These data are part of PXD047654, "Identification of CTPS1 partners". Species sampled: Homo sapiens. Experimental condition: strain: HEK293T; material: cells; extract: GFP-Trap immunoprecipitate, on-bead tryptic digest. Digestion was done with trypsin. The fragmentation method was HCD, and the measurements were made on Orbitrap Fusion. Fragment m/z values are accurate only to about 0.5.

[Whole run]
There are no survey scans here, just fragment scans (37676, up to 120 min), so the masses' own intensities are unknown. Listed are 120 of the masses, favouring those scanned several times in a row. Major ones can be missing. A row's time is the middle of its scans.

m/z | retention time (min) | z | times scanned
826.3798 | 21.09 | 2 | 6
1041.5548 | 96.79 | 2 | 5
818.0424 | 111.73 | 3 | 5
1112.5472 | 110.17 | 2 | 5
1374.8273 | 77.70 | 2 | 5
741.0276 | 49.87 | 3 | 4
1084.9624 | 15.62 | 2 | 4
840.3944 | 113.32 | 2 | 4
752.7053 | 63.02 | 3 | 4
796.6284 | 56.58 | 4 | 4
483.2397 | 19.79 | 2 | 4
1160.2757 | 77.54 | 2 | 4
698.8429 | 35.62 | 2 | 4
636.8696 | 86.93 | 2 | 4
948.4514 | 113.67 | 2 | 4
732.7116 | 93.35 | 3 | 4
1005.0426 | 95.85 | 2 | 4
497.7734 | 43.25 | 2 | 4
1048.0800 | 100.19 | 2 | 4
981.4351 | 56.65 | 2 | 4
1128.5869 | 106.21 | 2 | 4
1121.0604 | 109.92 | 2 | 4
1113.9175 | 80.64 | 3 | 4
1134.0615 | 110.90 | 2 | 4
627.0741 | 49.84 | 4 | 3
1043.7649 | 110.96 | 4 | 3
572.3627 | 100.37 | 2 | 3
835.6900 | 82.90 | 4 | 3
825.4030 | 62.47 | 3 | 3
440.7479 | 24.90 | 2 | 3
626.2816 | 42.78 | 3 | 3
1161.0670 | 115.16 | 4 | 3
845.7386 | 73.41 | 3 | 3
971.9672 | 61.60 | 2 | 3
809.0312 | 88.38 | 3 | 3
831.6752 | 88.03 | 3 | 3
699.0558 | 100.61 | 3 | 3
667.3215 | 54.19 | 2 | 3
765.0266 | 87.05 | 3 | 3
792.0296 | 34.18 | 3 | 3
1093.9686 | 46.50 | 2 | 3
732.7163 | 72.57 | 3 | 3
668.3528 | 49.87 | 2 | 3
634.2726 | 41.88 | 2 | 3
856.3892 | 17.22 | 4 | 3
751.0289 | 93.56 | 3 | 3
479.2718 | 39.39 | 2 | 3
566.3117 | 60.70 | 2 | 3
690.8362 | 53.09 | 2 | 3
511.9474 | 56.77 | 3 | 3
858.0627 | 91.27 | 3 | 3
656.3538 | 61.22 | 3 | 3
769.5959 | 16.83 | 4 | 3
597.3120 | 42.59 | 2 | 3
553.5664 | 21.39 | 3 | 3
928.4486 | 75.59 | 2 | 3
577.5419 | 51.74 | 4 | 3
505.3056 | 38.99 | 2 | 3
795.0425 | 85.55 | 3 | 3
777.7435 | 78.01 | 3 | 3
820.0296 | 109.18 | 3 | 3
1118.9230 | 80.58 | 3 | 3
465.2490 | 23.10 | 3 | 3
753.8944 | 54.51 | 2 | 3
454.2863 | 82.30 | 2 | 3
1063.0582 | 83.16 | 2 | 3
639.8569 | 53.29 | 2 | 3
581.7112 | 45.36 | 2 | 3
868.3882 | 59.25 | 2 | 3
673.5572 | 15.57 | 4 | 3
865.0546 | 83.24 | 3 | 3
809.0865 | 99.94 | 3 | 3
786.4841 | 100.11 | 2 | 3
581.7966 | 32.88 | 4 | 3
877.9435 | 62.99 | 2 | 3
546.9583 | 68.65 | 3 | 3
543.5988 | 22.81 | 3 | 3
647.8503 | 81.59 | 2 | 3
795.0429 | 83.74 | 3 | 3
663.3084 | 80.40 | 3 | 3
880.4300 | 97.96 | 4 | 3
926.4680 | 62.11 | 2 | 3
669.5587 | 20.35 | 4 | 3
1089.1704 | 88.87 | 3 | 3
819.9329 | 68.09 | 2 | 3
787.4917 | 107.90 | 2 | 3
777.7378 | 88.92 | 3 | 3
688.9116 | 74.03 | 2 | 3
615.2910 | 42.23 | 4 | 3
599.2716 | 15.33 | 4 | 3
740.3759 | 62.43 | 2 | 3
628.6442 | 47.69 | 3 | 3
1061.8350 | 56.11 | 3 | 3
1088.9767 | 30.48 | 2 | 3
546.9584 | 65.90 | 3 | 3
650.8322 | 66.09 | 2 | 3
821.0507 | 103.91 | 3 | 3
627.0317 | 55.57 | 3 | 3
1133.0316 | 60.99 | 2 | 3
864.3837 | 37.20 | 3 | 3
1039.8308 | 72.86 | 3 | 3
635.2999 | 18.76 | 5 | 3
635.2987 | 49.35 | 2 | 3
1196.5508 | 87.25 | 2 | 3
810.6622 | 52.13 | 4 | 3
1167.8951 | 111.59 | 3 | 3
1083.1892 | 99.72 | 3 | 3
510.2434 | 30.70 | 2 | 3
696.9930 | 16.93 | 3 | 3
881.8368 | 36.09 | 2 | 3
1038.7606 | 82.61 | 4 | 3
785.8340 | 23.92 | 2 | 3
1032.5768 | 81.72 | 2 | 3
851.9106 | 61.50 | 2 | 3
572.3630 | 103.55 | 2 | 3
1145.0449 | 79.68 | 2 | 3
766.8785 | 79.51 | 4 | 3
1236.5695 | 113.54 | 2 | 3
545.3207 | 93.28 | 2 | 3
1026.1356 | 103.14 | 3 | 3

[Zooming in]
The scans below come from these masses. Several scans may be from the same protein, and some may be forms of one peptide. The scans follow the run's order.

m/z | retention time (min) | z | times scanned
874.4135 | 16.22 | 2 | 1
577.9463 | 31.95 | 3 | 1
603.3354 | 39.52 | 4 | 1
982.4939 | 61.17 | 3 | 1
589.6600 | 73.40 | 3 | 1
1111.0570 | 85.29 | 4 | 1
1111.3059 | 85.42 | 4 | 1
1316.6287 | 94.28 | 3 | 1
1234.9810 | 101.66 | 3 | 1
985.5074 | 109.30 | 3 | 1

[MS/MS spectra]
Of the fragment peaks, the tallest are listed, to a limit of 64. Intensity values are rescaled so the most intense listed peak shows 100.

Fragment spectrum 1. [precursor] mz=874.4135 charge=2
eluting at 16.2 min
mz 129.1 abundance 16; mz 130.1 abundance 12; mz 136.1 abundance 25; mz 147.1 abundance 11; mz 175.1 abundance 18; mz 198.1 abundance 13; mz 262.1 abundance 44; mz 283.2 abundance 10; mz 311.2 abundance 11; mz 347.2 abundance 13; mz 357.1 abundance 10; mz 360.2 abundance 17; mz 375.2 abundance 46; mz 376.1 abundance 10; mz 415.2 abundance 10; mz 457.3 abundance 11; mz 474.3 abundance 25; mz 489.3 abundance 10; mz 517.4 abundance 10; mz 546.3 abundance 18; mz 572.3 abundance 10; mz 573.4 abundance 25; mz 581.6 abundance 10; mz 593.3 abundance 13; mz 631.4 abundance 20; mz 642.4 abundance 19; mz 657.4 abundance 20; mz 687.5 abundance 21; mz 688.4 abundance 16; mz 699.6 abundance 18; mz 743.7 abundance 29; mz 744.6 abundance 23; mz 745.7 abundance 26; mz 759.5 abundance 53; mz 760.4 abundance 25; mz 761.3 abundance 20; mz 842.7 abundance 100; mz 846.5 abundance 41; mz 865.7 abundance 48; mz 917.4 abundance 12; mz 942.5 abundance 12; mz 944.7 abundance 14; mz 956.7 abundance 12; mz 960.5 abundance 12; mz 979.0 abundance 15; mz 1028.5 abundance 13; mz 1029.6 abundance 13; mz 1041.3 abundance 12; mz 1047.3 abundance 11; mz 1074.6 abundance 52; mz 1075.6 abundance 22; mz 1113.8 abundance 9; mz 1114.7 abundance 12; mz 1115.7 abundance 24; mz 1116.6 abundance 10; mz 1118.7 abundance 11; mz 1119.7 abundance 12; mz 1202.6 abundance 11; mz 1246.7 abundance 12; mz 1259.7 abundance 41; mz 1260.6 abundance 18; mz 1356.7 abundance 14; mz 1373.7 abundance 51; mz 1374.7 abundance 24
Best candidate: M(ox)NINGQWEGEVNGRK
Reliability: 0.99
Also possible: none found
From: Crk-like protein (CRKL, P46109)
Marked peaks: y1-H2O 129.1; y1 147.1; b2 262.1; a3 347.2; b3-H2O 357.1; y3 360.2; b3 375.2; b3 M+1 376.1; y4-NH3 457.3; y4 474.3; b4 489.3; b5 546.3; y5 573.4; b6-NH3 657.4; y12(2+) 687.5; y7 759.5; y7 M+1 760.4; p-H2O(2+) 865.7; b9-H2O 1028.5; y9 1074.6; y9 M+1 1075.6; y10 1202.6; y11 1259.7; y11 M+1 1260.6; y12-NH3 1356.7; y12 1373.7; y12 M+1 1374.7

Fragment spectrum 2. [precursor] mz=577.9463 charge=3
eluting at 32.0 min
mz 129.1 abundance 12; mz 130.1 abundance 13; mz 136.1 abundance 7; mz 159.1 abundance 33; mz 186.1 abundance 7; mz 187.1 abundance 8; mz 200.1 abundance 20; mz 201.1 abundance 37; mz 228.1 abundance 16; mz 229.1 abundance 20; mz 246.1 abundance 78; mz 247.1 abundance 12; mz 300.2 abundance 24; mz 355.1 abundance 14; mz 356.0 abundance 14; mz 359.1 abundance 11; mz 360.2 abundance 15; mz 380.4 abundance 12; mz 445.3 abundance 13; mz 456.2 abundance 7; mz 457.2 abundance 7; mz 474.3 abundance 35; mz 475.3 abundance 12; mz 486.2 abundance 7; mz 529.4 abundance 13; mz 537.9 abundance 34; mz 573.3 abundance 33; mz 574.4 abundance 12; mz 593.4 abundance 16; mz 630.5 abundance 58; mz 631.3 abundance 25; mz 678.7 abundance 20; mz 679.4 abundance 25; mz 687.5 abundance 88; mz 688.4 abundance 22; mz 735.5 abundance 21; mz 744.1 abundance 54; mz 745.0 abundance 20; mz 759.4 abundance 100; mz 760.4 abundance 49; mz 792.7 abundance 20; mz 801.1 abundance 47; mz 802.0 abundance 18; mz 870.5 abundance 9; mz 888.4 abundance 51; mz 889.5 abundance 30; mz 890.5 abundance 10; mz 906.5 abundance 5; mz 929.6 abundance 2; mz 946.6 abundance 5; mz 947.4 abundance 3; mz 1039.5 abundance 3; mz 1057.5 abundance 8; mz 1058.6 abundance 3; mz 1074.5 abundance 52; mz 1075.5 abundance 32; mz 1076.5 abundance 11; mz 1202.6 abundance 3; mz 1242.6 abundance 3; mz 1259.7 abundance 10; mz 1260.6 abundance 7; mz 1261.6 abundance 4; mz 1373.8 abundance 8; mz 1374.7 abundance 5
Compared with scan 1, the neutral mass is about 16.00 Da lighter. Recurring here: that scan's y4, y5, y7, y9, y10, y11, y12 and y12(2+). Moved by the same mass: that scan's b2 to 246.1, b3 to 359.1.
Best candidate: MNINGQWEGEVNGRK
Reliability: 0.99
Also possible: none found
From: Crk-like protein (CRKL, P46109)
Marked peaks: y1-H2O 129.1; y1-NH3 130.1; immonium W 159.1; b2 246.1; b3 359.1; y3 360.2; y7(2+) 380.4; y4 474.3; y4 M+1 475.3; y9(2+) 537.9; y5 573.3; y5 M+1 574.4; y11(2+) 630.5; y12(2+) 687.5; y13(2+) 744.1; y7 759.4; y7 M+1 760.4; y14(2+) 801.1; y8-H2O 870.5; y8 888.4; y8 M+1 889.5; y9-NH3 1057.5; y9-NH3 M+1 1058.6; y9 1074.5; y9 M+1 1075.5; y10 1202.6; y11-NH3 1242.6; y11 1259.7; y11 M+1 1260.6; y12 1373.8; y12 M+1 1374.7

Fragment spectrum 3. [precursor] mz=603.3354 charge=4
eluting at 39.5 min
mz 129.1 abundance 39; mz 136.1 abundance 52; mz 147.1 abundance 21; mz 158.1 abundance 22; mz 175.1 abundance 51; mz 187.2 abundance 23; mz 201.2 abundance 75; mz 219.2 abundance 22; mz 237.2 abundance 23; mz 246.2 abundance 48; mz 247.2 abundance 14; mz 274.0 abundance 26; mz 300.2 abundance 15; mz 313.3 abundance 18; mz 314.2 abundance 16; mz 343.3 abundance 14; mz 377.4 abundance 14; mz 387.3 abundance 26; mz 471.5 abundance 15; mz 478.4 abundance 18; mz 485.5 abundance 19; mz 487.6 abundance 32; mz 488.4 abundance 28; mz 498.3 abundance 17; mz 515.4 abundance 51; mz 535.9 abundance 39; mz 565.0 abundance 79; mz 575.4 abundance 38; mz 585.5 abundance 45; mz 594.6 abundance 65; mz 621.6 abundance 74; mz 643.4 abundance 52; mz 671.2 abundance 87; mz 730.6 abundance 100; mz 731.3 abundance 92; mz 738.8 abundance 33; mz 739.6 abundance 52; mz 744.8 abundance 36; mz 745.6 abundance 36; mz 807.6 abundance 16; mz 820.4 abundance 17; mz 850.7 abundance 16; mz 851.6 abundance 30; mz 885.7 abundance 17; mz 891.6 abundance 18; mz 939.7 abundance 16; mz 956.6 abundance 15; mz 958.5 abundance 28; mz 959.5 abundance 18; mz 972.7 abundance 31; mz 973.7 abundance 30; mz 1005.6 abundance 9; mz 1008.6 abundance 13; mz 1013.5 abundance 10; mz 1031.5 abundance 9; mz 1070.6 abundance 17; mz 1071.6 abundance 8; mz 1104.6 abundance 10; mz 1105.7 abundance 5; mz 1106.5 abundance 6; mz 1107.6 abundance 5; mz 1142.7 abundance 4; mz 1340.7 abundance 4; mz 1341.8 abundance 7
Best candidate: HVVKEVLGEHIVPSDQQQIVR
Reliability: 0.99
Also possible: none found
From: Probable RNA-binding protein EIF1AD (EIF1AD, Q8N9N8)
Marked peaks: y1-NH3 158.1; y1 175.1; b2-H2O 219.2; b2 237.2; y2 274.0; y3 387.3; y4-NH3 498.3; y4 515.4; y9(2+) or y14(3+) 535.9; b10(2+) 565.0; b5-H2O 575.4; y10(2+) 585.5; b11(2+) 621.6; y5 643.4; b12(2+) 671.2; b15(2+) 820.4; b17-H2O(2+) 939.7; y8-NH3 956.6; y9 1070.6; y9 M+1 1071.6; b12 1340.7

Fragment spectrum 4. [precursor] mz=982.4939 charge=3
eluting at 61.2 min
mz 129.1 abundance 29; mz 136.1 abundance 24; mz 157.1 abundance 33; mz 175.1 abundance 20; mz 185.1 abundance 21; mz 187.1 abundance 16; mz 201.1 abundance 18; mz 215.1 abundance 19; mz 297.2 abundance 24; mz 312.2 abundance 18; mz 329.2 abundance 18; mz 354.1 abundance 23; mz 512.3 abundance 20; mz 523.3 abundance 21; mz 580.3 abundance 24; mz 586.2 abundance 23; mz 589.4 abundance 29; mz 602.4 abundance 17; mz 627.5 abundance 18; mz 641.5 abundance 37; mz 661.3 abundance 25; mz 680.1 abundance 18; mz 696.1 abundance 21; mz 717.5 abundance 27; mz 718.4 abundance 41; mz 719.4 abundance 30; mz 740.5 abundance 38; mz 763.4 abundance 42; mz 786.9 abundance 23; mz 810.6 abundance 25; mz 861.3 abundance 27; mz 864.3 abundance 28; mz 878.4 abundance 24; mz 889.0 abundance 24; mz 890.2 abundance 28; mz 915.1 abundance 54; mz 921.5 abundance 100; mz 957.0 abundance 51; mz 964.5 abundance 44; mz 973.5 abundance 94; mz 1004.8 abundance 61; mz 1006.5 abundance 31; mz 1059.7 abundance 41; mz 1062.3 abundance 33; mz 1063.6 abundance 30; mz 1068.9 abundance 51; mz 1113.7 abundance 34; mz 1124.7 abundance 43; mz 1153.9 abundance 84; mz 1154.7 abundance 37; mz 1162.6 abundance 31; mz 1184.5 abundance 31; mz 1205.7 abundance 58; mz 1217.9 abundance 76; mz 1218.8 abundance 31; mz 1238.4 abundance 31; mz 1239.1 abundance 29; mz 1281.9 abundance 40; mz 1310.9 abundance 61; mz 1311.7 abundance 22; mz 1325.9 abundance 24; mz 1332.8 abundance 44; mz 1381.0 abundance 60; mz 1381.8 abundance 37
Best candidate: ALPTQQGLQGRPAFPGYGVQDSSPYPGR as its M+1 isotope
Reliability: 0.45
Also possible: ALPTQ(deam)QGLQGRPAFPGYGVQDSSPYPGR, probability 0.30; ALPTQQGLQ(deam)GRPAFPGYGVQDSSPYPGR, probability 0.05; something unlisted, probability 0.20
From: Retinoic acid-induced protein 1 (RAI1, Q7Z5J4)
Marked peaks, taking the likeliest candidate: immonium Y 136.1; a2 or y1-H2O 157.1; y1 175.1; b2 185.1; y2-NH3 215.1; y3-NH3 312.2; y3 329.2; y5 589.4; b7 696.1; y14(2+) 740.5; y7 763.4; b16(2+) 810.6; y8-NH3 861.3; y8 878.4; y19(2+) 1004.8; y9 1006.5; y20(2+) 1068.9; y22(2+) 1153.9; y11 1162.6; y23(2+) 1217.9; y24(2+) 1281.9; y26(2+) 1381.0

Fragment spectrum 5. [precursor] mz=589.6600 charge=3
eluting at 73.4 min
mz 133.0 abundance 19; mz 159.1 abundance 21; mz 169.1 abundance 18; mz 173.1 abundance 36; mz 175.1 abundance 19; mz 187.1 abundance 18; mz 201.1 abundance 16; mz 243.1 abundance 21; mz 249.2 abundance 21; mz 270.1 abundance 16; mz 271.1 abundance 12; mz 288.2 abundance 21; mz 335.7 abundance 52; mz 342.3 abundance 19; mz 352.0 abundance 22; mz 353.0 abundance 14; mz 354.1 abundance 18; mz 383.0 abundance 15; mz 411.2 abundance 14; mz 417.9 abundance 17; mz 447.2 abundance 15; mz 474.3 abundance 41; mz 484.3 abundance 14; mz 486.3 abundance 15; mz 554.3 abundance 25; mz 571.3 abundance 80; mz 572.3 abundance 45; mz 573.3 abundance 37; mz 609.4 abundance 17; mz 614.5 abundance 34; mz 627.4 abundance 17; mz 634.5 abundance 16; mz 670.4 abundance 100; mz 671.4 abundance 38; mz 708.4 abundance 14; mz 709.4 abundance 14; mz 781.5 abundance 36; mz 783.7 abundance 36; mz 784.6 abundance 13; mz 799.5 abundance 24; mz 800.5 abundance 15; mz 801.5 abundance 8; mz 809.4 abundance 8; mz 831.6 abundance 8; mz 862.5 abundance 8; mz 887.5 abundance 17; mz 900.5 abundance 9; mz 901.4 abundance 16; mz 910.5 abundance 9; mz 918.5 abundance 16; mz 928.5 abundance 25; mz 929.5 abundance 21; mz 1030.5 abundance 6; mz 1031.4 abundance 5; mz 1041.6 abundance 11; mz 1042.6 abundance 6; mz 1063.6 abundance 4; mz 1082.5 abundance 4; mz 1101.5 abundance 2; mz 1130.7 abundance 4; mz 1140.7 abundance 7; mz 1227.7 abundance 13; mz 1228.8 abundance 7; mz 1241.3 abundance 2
Best candidate: VSVNGAVVLEEPVGELR
Reliability: 0.99
Also possible: none found
From: Phosphoribosylformylglycinamidine synthase (PFAS, O15067)
Marked peaks: a2 159.1; b2-H2O 169.1; y1 175.1; b2 187.1; y2 288.2; y6(2+) 335.7; y4 474.3; y5 573.3; b7-H2O 609.4; b7 627.4; y6 670.4; y6 M+1 671.4; b8-H2O 708.4; b8-NH3 709.4; y7-H2O 781.5; y7 799.5; y7 M+1 800.5; y8-H2O 910.5; y8 928.5; y9 1041.6; y9 M+1 1042.6; y10 1140.7

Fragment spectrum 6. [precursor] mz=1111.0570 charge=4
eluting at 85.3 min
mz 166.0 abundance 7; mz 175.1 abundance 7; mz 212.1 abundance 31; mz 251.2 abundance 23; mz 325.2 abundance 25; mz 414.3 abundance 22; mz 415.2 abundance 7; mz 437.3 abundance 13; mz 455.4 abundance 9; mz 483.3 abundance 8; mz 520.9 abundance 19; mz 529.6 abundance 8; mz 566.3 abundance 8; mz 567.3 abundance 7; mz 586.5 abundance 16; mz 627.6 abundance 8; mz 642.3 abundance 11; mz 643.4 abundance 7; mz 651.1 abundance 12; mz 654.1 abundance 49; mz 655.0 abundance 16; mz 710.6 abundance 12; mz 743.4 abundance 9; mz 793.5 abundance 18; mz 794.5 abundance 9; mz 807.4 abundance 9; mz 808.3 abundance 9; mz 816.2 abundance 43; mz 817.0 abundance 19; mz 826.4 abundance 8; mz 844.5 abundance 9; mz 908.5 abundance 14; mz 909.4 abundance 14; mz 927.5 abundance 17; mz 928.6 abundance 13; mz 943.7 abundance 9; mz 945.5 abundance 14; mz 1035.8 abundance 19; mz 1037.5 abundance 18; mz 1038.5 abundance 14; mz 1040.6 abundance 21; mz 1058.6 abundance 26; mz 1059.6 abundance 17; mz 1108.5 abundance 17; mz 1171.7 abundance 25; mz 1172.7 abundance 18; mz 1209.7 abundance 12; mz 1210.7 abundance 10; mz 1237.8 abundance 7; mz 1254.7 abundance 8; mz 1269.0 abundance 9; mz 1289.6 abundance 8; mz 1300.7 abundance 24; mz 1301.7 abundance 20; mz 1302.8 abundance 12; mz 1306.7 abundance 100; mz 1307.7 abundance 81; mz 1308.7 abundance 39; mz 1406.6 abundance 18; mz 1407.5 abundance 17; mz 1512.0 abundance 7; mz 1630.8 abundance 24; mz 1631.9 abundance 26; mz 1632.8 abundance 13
Best candidate: IHYLDTTTLIEPAPRYPSPPM(ox)GSVSAPNLPTAEDNLEYVR
Reliability: 0.99
Also possible: none found
From: Crk-like protein (CRKL, P46109)
Marked peaks: y1 175.1; b2 251.2; b3 414.3; b3 M+1 415.2; y3 437.3; y4 566.3; b10(2+) 586.5; b5 642.3; b11(2+) 651.1; y11(2+) 654.1; y12(2+) 710.6; b6 743.4; y6 793.5; y6 M+1 794.5; y14(2+) 816.2; b7-H2O 826.4; b7 844.5; y7 908.5; b8-H2O 927.5; b8 945.5; y8 1037.5; y8 M+1 1038.5; b9-H2O 1040.6; b9 1058.6; b9 M+1 1059.6; y9 1108.5; b10 1171.7; b10 M+1 1172.7; y10 1209.7; y10 M+1 1210.7; y11-NH3 1289.6; b11 1300.7; b11 M+1 1301.7; y11 1306.7; y11 M+1 1307.7; b26(2+) 1406.6; b28(2+) 1512.0; y14 1630.8; y14 M+1 1631.9

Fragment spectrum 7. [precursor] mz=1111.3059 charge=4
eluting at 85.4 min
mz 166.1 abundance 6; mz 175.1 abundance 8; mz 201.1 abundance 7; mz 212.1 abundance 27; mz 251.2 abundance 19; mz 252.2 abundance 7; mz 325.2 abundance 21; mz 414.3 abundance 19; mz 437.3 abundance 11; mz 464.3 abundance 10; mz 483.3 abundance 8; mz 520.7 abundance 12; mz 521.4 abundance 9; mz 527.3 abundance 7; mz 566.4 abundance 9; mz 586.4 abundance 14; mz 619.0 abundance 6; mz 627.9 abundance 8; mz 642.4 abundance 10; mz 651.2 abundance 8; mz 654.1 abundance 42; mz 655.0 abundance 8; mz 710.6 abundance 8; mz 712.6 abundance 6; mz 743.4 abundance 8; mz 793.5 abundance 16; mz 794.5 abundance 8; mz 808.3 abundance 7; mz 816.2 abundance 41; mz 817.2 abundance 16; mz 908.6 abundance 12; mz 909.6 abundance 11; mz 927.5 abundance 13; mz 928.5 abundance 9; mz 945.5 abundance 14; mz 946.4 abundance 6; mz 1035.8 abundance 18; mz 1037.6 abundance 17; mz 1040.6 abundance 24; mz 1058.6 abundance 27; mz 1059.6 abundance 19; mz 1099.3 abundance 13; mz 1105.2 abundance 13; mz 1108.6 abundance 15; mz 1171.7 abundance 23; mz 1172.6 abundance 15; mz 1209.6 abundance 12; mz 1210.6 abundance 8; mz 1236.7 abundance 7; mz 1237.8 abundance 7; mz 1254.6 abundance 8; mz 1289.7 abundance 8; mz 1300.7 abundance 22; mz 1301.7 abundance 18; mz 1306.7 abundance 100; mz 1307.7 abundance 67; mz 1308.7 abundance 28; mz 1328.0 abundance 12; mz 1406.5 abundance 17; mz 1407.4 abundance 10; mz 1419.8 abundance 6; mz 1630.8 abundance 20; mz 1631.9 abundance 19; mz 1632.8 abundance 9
Best candidate: IHYLDTTTLIEPAPRYPSPPM(ox)GSVSAPNLPTAEDNLEYVR as its M+1 isotope
Reliability: 0.85
Also possible: something unlisted, probability 0.15
From: Crk-like protein (CRKL, P46109)
Marked peaks: y1 175.1; b2 251.2; b3 414.3; y3 437.3; b4 527.3; y4 566.4; b10(2+) 586.4; b5 642.4; b11(2+) 651.2; y11(2+) 654.1; y12(2+) 710.6; b6 743.4; y6 793.5; y6 M+1 794.5; y14(2+) 816.2; y7 908.6; b8-H2O 927.5; b8-H2O M+1 928.5; b8 945.5; b8 M+1 946.4; y8 1037.6; b9-H2O 1040.6; b9 1058.6; b9 M+1 1059.6; y9 1108.6; b10 1171.7; b10 M+1 1172.6; y10 1209.6; y10 M+1 1210.6; y11-NH3 1289.7; b11 1300.7; b11 M+1 1301.7; y11 1306.7; y11 M+1 1307.7; b26(2+) 1406.5; y12 1419.8; y14 1630.8; y14 M+1 1631.9

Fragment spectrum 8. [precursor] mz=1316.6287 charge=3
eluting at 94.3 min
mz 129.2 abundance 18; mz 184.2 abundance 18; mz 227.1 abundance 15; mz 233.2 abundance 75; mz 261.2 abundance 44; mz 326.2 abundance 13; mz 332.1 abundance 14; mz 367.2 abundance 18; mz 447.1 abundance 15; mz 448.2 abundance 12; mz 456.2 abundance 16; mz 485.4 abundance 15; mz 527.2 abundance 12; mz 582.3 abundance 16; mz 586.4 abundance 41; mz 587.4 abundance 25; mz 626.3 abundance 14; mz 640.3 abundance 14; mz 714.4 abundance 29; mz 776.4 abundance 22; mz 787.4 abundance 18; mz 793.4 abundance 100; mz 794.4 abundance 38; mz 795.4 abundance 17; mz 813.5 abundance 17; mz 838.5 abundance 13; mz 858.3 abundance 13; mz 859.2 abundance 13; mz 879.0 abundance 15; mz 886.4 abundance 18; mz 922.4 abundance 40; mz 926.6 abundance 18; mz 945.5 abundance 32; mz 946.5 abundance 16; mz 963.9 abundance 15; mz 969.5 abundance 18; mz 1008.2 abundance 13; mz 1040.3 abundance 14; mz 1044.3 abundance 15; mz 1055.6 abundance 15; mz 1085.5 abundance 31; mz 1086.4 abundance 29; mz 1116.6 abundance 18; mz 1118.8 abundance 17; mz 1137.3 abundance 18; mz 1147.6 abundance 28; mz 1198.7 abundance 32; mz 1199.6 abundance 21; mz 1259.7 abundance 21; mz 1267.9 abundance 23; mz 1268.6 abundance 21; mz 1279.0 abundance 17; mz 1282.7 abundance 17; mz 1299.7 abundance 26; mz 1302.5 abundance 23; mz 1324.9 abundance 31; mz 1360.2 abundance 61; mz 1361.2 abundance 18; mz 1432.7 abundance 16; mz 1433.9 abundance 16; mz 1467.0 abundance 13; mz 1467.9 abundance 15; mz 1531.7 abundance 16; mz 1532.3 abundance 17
Best candidate: FIADGGPEVETIALQNNREN(deam)QAFSFLYEPNSQGYK
Reliability: 0.20
Also possible: FIADGGPEVETIALQNNRENQ(deam)AFSFLYEPNSQGYK, probability 0.20; FIADGGPEVETIALQNN(deam)RENQAFSFLYEPNSQGYK, probability 0.20; FIADGGPEVETIALQ(deam)NNRENQAFSFLYEPNSQGYK, probability 0.20; something unlisted, probability 0.20
From: SURP and G-patch domain-containing protein 1 (SUGP1, Q8IWZ8), if the peptide is right
Marked peaks, taking the likeliest candidate: y1-H2O 129.2; y3(2+) 184.2; a2 233.2; b2 261.2; b3 332.1; y3 367.2; b4 447.1; y5 582.3; b7-H2O 640.3; y7-NH3 776.4; b8 787.4; y7 793.4; y7 M+1 794.4; b9 886.4; y8 922.4; b18(2+) 963.9; y9 1085.5; b11 1116.6; y10 1198.7; y10 M+1 1199.6; y34(3+) or y21(2+) 1267.9; b13-H2O 1282.7; b24(2+) 1302.5; y22(2+) 1324.9; y23(2+) 1360.2; y12 1432.7; y12 M+1 1433.9; y26(2+) 1531.7

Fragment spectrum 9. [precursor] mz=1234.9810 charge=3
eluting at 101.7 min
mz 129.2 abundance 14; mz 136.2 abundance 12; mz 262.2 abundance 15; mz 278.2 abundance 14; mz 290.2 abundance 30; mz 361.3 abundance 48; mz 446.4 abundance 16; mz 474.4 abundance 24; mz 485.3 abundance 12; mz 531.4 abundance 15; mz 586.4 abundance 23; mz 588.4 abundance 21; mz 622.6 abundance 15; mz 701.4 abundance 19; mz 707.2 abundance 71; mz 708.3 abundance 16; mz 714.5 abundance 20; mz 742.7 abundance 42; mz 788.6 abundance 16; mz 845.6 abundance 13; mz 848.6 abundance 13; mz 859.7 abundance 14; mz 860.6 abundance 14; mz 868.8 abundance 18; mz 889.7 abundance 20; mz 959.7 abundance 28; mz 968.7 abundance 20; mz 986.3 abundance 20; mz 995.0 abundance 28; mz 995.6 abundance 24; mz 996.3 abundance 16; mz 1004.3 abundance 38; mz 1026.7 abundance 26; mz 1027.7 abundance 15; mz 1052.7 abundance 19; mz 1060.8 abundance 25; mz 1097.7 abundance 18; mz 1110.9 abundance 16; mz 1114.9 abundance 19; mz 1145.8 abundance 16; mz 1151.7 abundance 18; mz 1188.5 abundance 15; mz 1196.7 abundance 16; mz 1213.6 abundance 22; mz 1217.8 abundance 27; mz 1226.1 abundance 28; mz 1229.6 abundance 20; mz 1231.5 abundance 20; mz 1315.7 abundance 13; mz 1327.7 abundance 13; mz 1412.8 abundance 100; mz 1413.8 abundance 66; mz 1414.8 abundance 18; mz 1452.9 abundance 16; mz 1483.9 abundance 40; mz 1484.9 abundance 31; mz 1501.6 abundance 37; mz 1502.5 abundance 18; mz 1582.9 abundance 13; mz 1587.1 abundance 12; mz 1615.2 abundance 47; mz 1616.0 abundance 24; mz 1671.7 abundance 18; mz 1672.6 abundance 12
Best candidate: AAFALGGLGSGFASN(deam)REELSALVAPAFAHTSQVLVDK
Reliability: 0.35
Also possible: AAFALGGLGSGFASNR(cit)EELSALVAPAFAHTSQVLVDK, probability 0.30; AAFALGGLGSGFASNREELSALVAPAFAHTSQVLVDK as its M+1 isotope, probability 0.20; something unlisted, probability 0.15
From: Multifunctional protein CAD (CAD, P27708)
Marked peaks, taking the likeliest candidate: y1-H2O 129.2; y2 262.2; b3 290.2; y3 or b4 361.3; a5 446.4; y4 or b5 474.4; b6 531.4; b7 588.4; y6 or b8 701.4; y13(2+) 707.2; y21(3+) or y14(2+) 742.7; y7 788.6; b10 845.6; y16(2+) 848.6; y8 889.7; b21(2+) 1004.3; y9 1026.7; y9 M+1 1027.7; y10 1097.7; b23(2+) 1110.9; y12 1315.7; y25(2+) 1327.7; y13 1412.8; y13 M+1 1413.8; y14 1483.9; y14 M+1 1484.9; y29(2+) or b31(2+) 1501.6; y15 1582.9; y31(2+) 1587.1; y32(2+) or b33(2+) 1615.2

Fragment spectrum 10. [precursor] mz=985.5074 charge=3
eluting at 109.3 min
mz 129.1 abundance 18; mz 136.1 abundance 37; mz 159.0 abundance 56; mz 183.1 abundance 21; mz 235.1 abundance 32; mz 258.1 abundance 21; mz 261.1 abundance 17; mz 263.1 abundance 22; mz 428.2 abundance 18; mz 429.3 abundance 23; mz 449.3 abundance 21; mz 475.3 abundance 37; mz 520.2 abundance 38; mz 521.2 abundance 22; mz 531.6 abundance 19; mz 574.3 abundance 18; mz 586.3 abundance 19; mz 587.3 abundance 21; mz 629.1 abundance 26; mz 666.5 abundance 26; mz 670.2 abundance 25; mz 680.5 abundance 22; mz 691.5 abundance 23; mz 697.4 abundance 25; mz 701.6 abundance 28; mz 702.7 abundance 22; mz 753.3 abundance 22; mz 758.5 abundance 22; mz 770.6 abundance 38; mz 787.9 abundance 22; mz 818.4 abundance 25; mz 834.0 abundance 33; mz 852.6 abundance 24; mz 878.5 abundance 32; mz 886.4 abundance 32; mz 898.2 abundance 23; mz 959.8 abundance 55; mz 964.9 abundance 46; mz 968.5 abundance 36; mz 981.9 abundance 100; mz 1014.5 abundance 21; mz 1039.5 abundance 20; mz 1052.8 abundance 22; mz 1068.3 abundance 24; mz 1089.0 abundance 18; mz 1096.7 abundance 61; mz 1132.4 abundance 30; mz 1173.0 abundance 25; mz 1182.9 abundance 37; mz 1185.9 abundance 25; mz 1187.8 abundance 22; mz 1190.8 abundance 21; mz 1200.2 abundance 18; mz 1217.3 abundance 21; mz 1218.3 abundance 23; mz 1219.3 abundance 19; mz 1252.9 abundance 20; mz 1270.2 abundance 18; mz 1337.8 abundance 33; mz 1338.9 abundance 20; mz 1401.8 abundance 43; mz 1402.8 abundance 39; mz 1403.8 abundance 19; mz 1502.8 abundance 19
Best candidate: YVWAATAGGVFQ(deam)SITPIEIDM(ox)IVGKDR
Reliability: 0.80
Also possible: something unlisted, probability 0.20
From: Profilin-2 (PFN2, P35080), if the peptide is right
Marked peaks: immonium Y 136.1; immonium W 159.0; a2 235.1; b2 263.1; b3 449.3; y4 475.3; b4 520.2; y5 574.3; b13(2+) or y6-NH3 670.2; y12(2+) 701.6; y25(3+) 898.2; y18(2+) 1039.5; y19(2+) 1068.3; y20(2+) 1096.7; y21(2+) 1132.4; y22(2+) 1182.9; y23(2+) 1218.3; y12 1401.8; y12 M+1 1402.8; y13 1502.8

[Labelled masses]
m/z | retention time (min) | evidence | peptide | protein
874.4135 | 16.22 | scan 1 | M(ox)NINGQWEGEVNGRK | CRKL
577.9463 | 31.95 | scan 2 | MNINGQWEGEVNGRK | CRKL
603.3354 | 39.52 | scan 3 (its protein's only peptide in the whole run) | HVVKEVLGEHIVPSDQQQIVR | EIF1AD (rests on one peptide)
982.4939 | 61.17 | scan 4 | ALPTQQGLQGRPAFPGYGVQDSSPYPGR as its M+1 isotope (modification uncertain) | RAI1
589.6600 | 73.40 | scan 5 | VSVNGAVVLEEPVGELR | PFAS
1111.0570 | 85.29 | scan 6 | IHYLDTTTLIEPAPRYPSPPM(ox)GSVSAPNLPTAEDNLEYVR | CRKL
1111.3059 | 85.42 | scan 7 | IHYLDTTTLIEPAPRYPSPPM(ox)GSVSAPNLPTAEDNLEYVR as its M+1 isotope | CRKL
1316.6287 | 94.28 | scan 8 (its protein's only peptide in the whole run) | FIADGGPEVETIALQNNREN(deam)QAFSFLYEPNSQGYK (only a guess) | SUGP1, if the peptide is right (rests on one peptide)
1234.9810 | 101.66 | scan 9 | AAFALGGLGSGFASN(deam)REELSALVAPAFAHTSQVLVDK (modification uncertain) | CAD
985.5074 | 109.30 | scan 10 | YVWAATAGGVFQ(deam)SITPIEIDM(ox)IVGKDR (uncertain) | PFN2, if the peptide is right

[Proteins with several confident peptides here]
- Scans 1, 2, 6 and 7: 2 peptides of Crk-like protein (CRKL, P46109). These scans cover residues 90-129 and 269-283 of its 303 residues.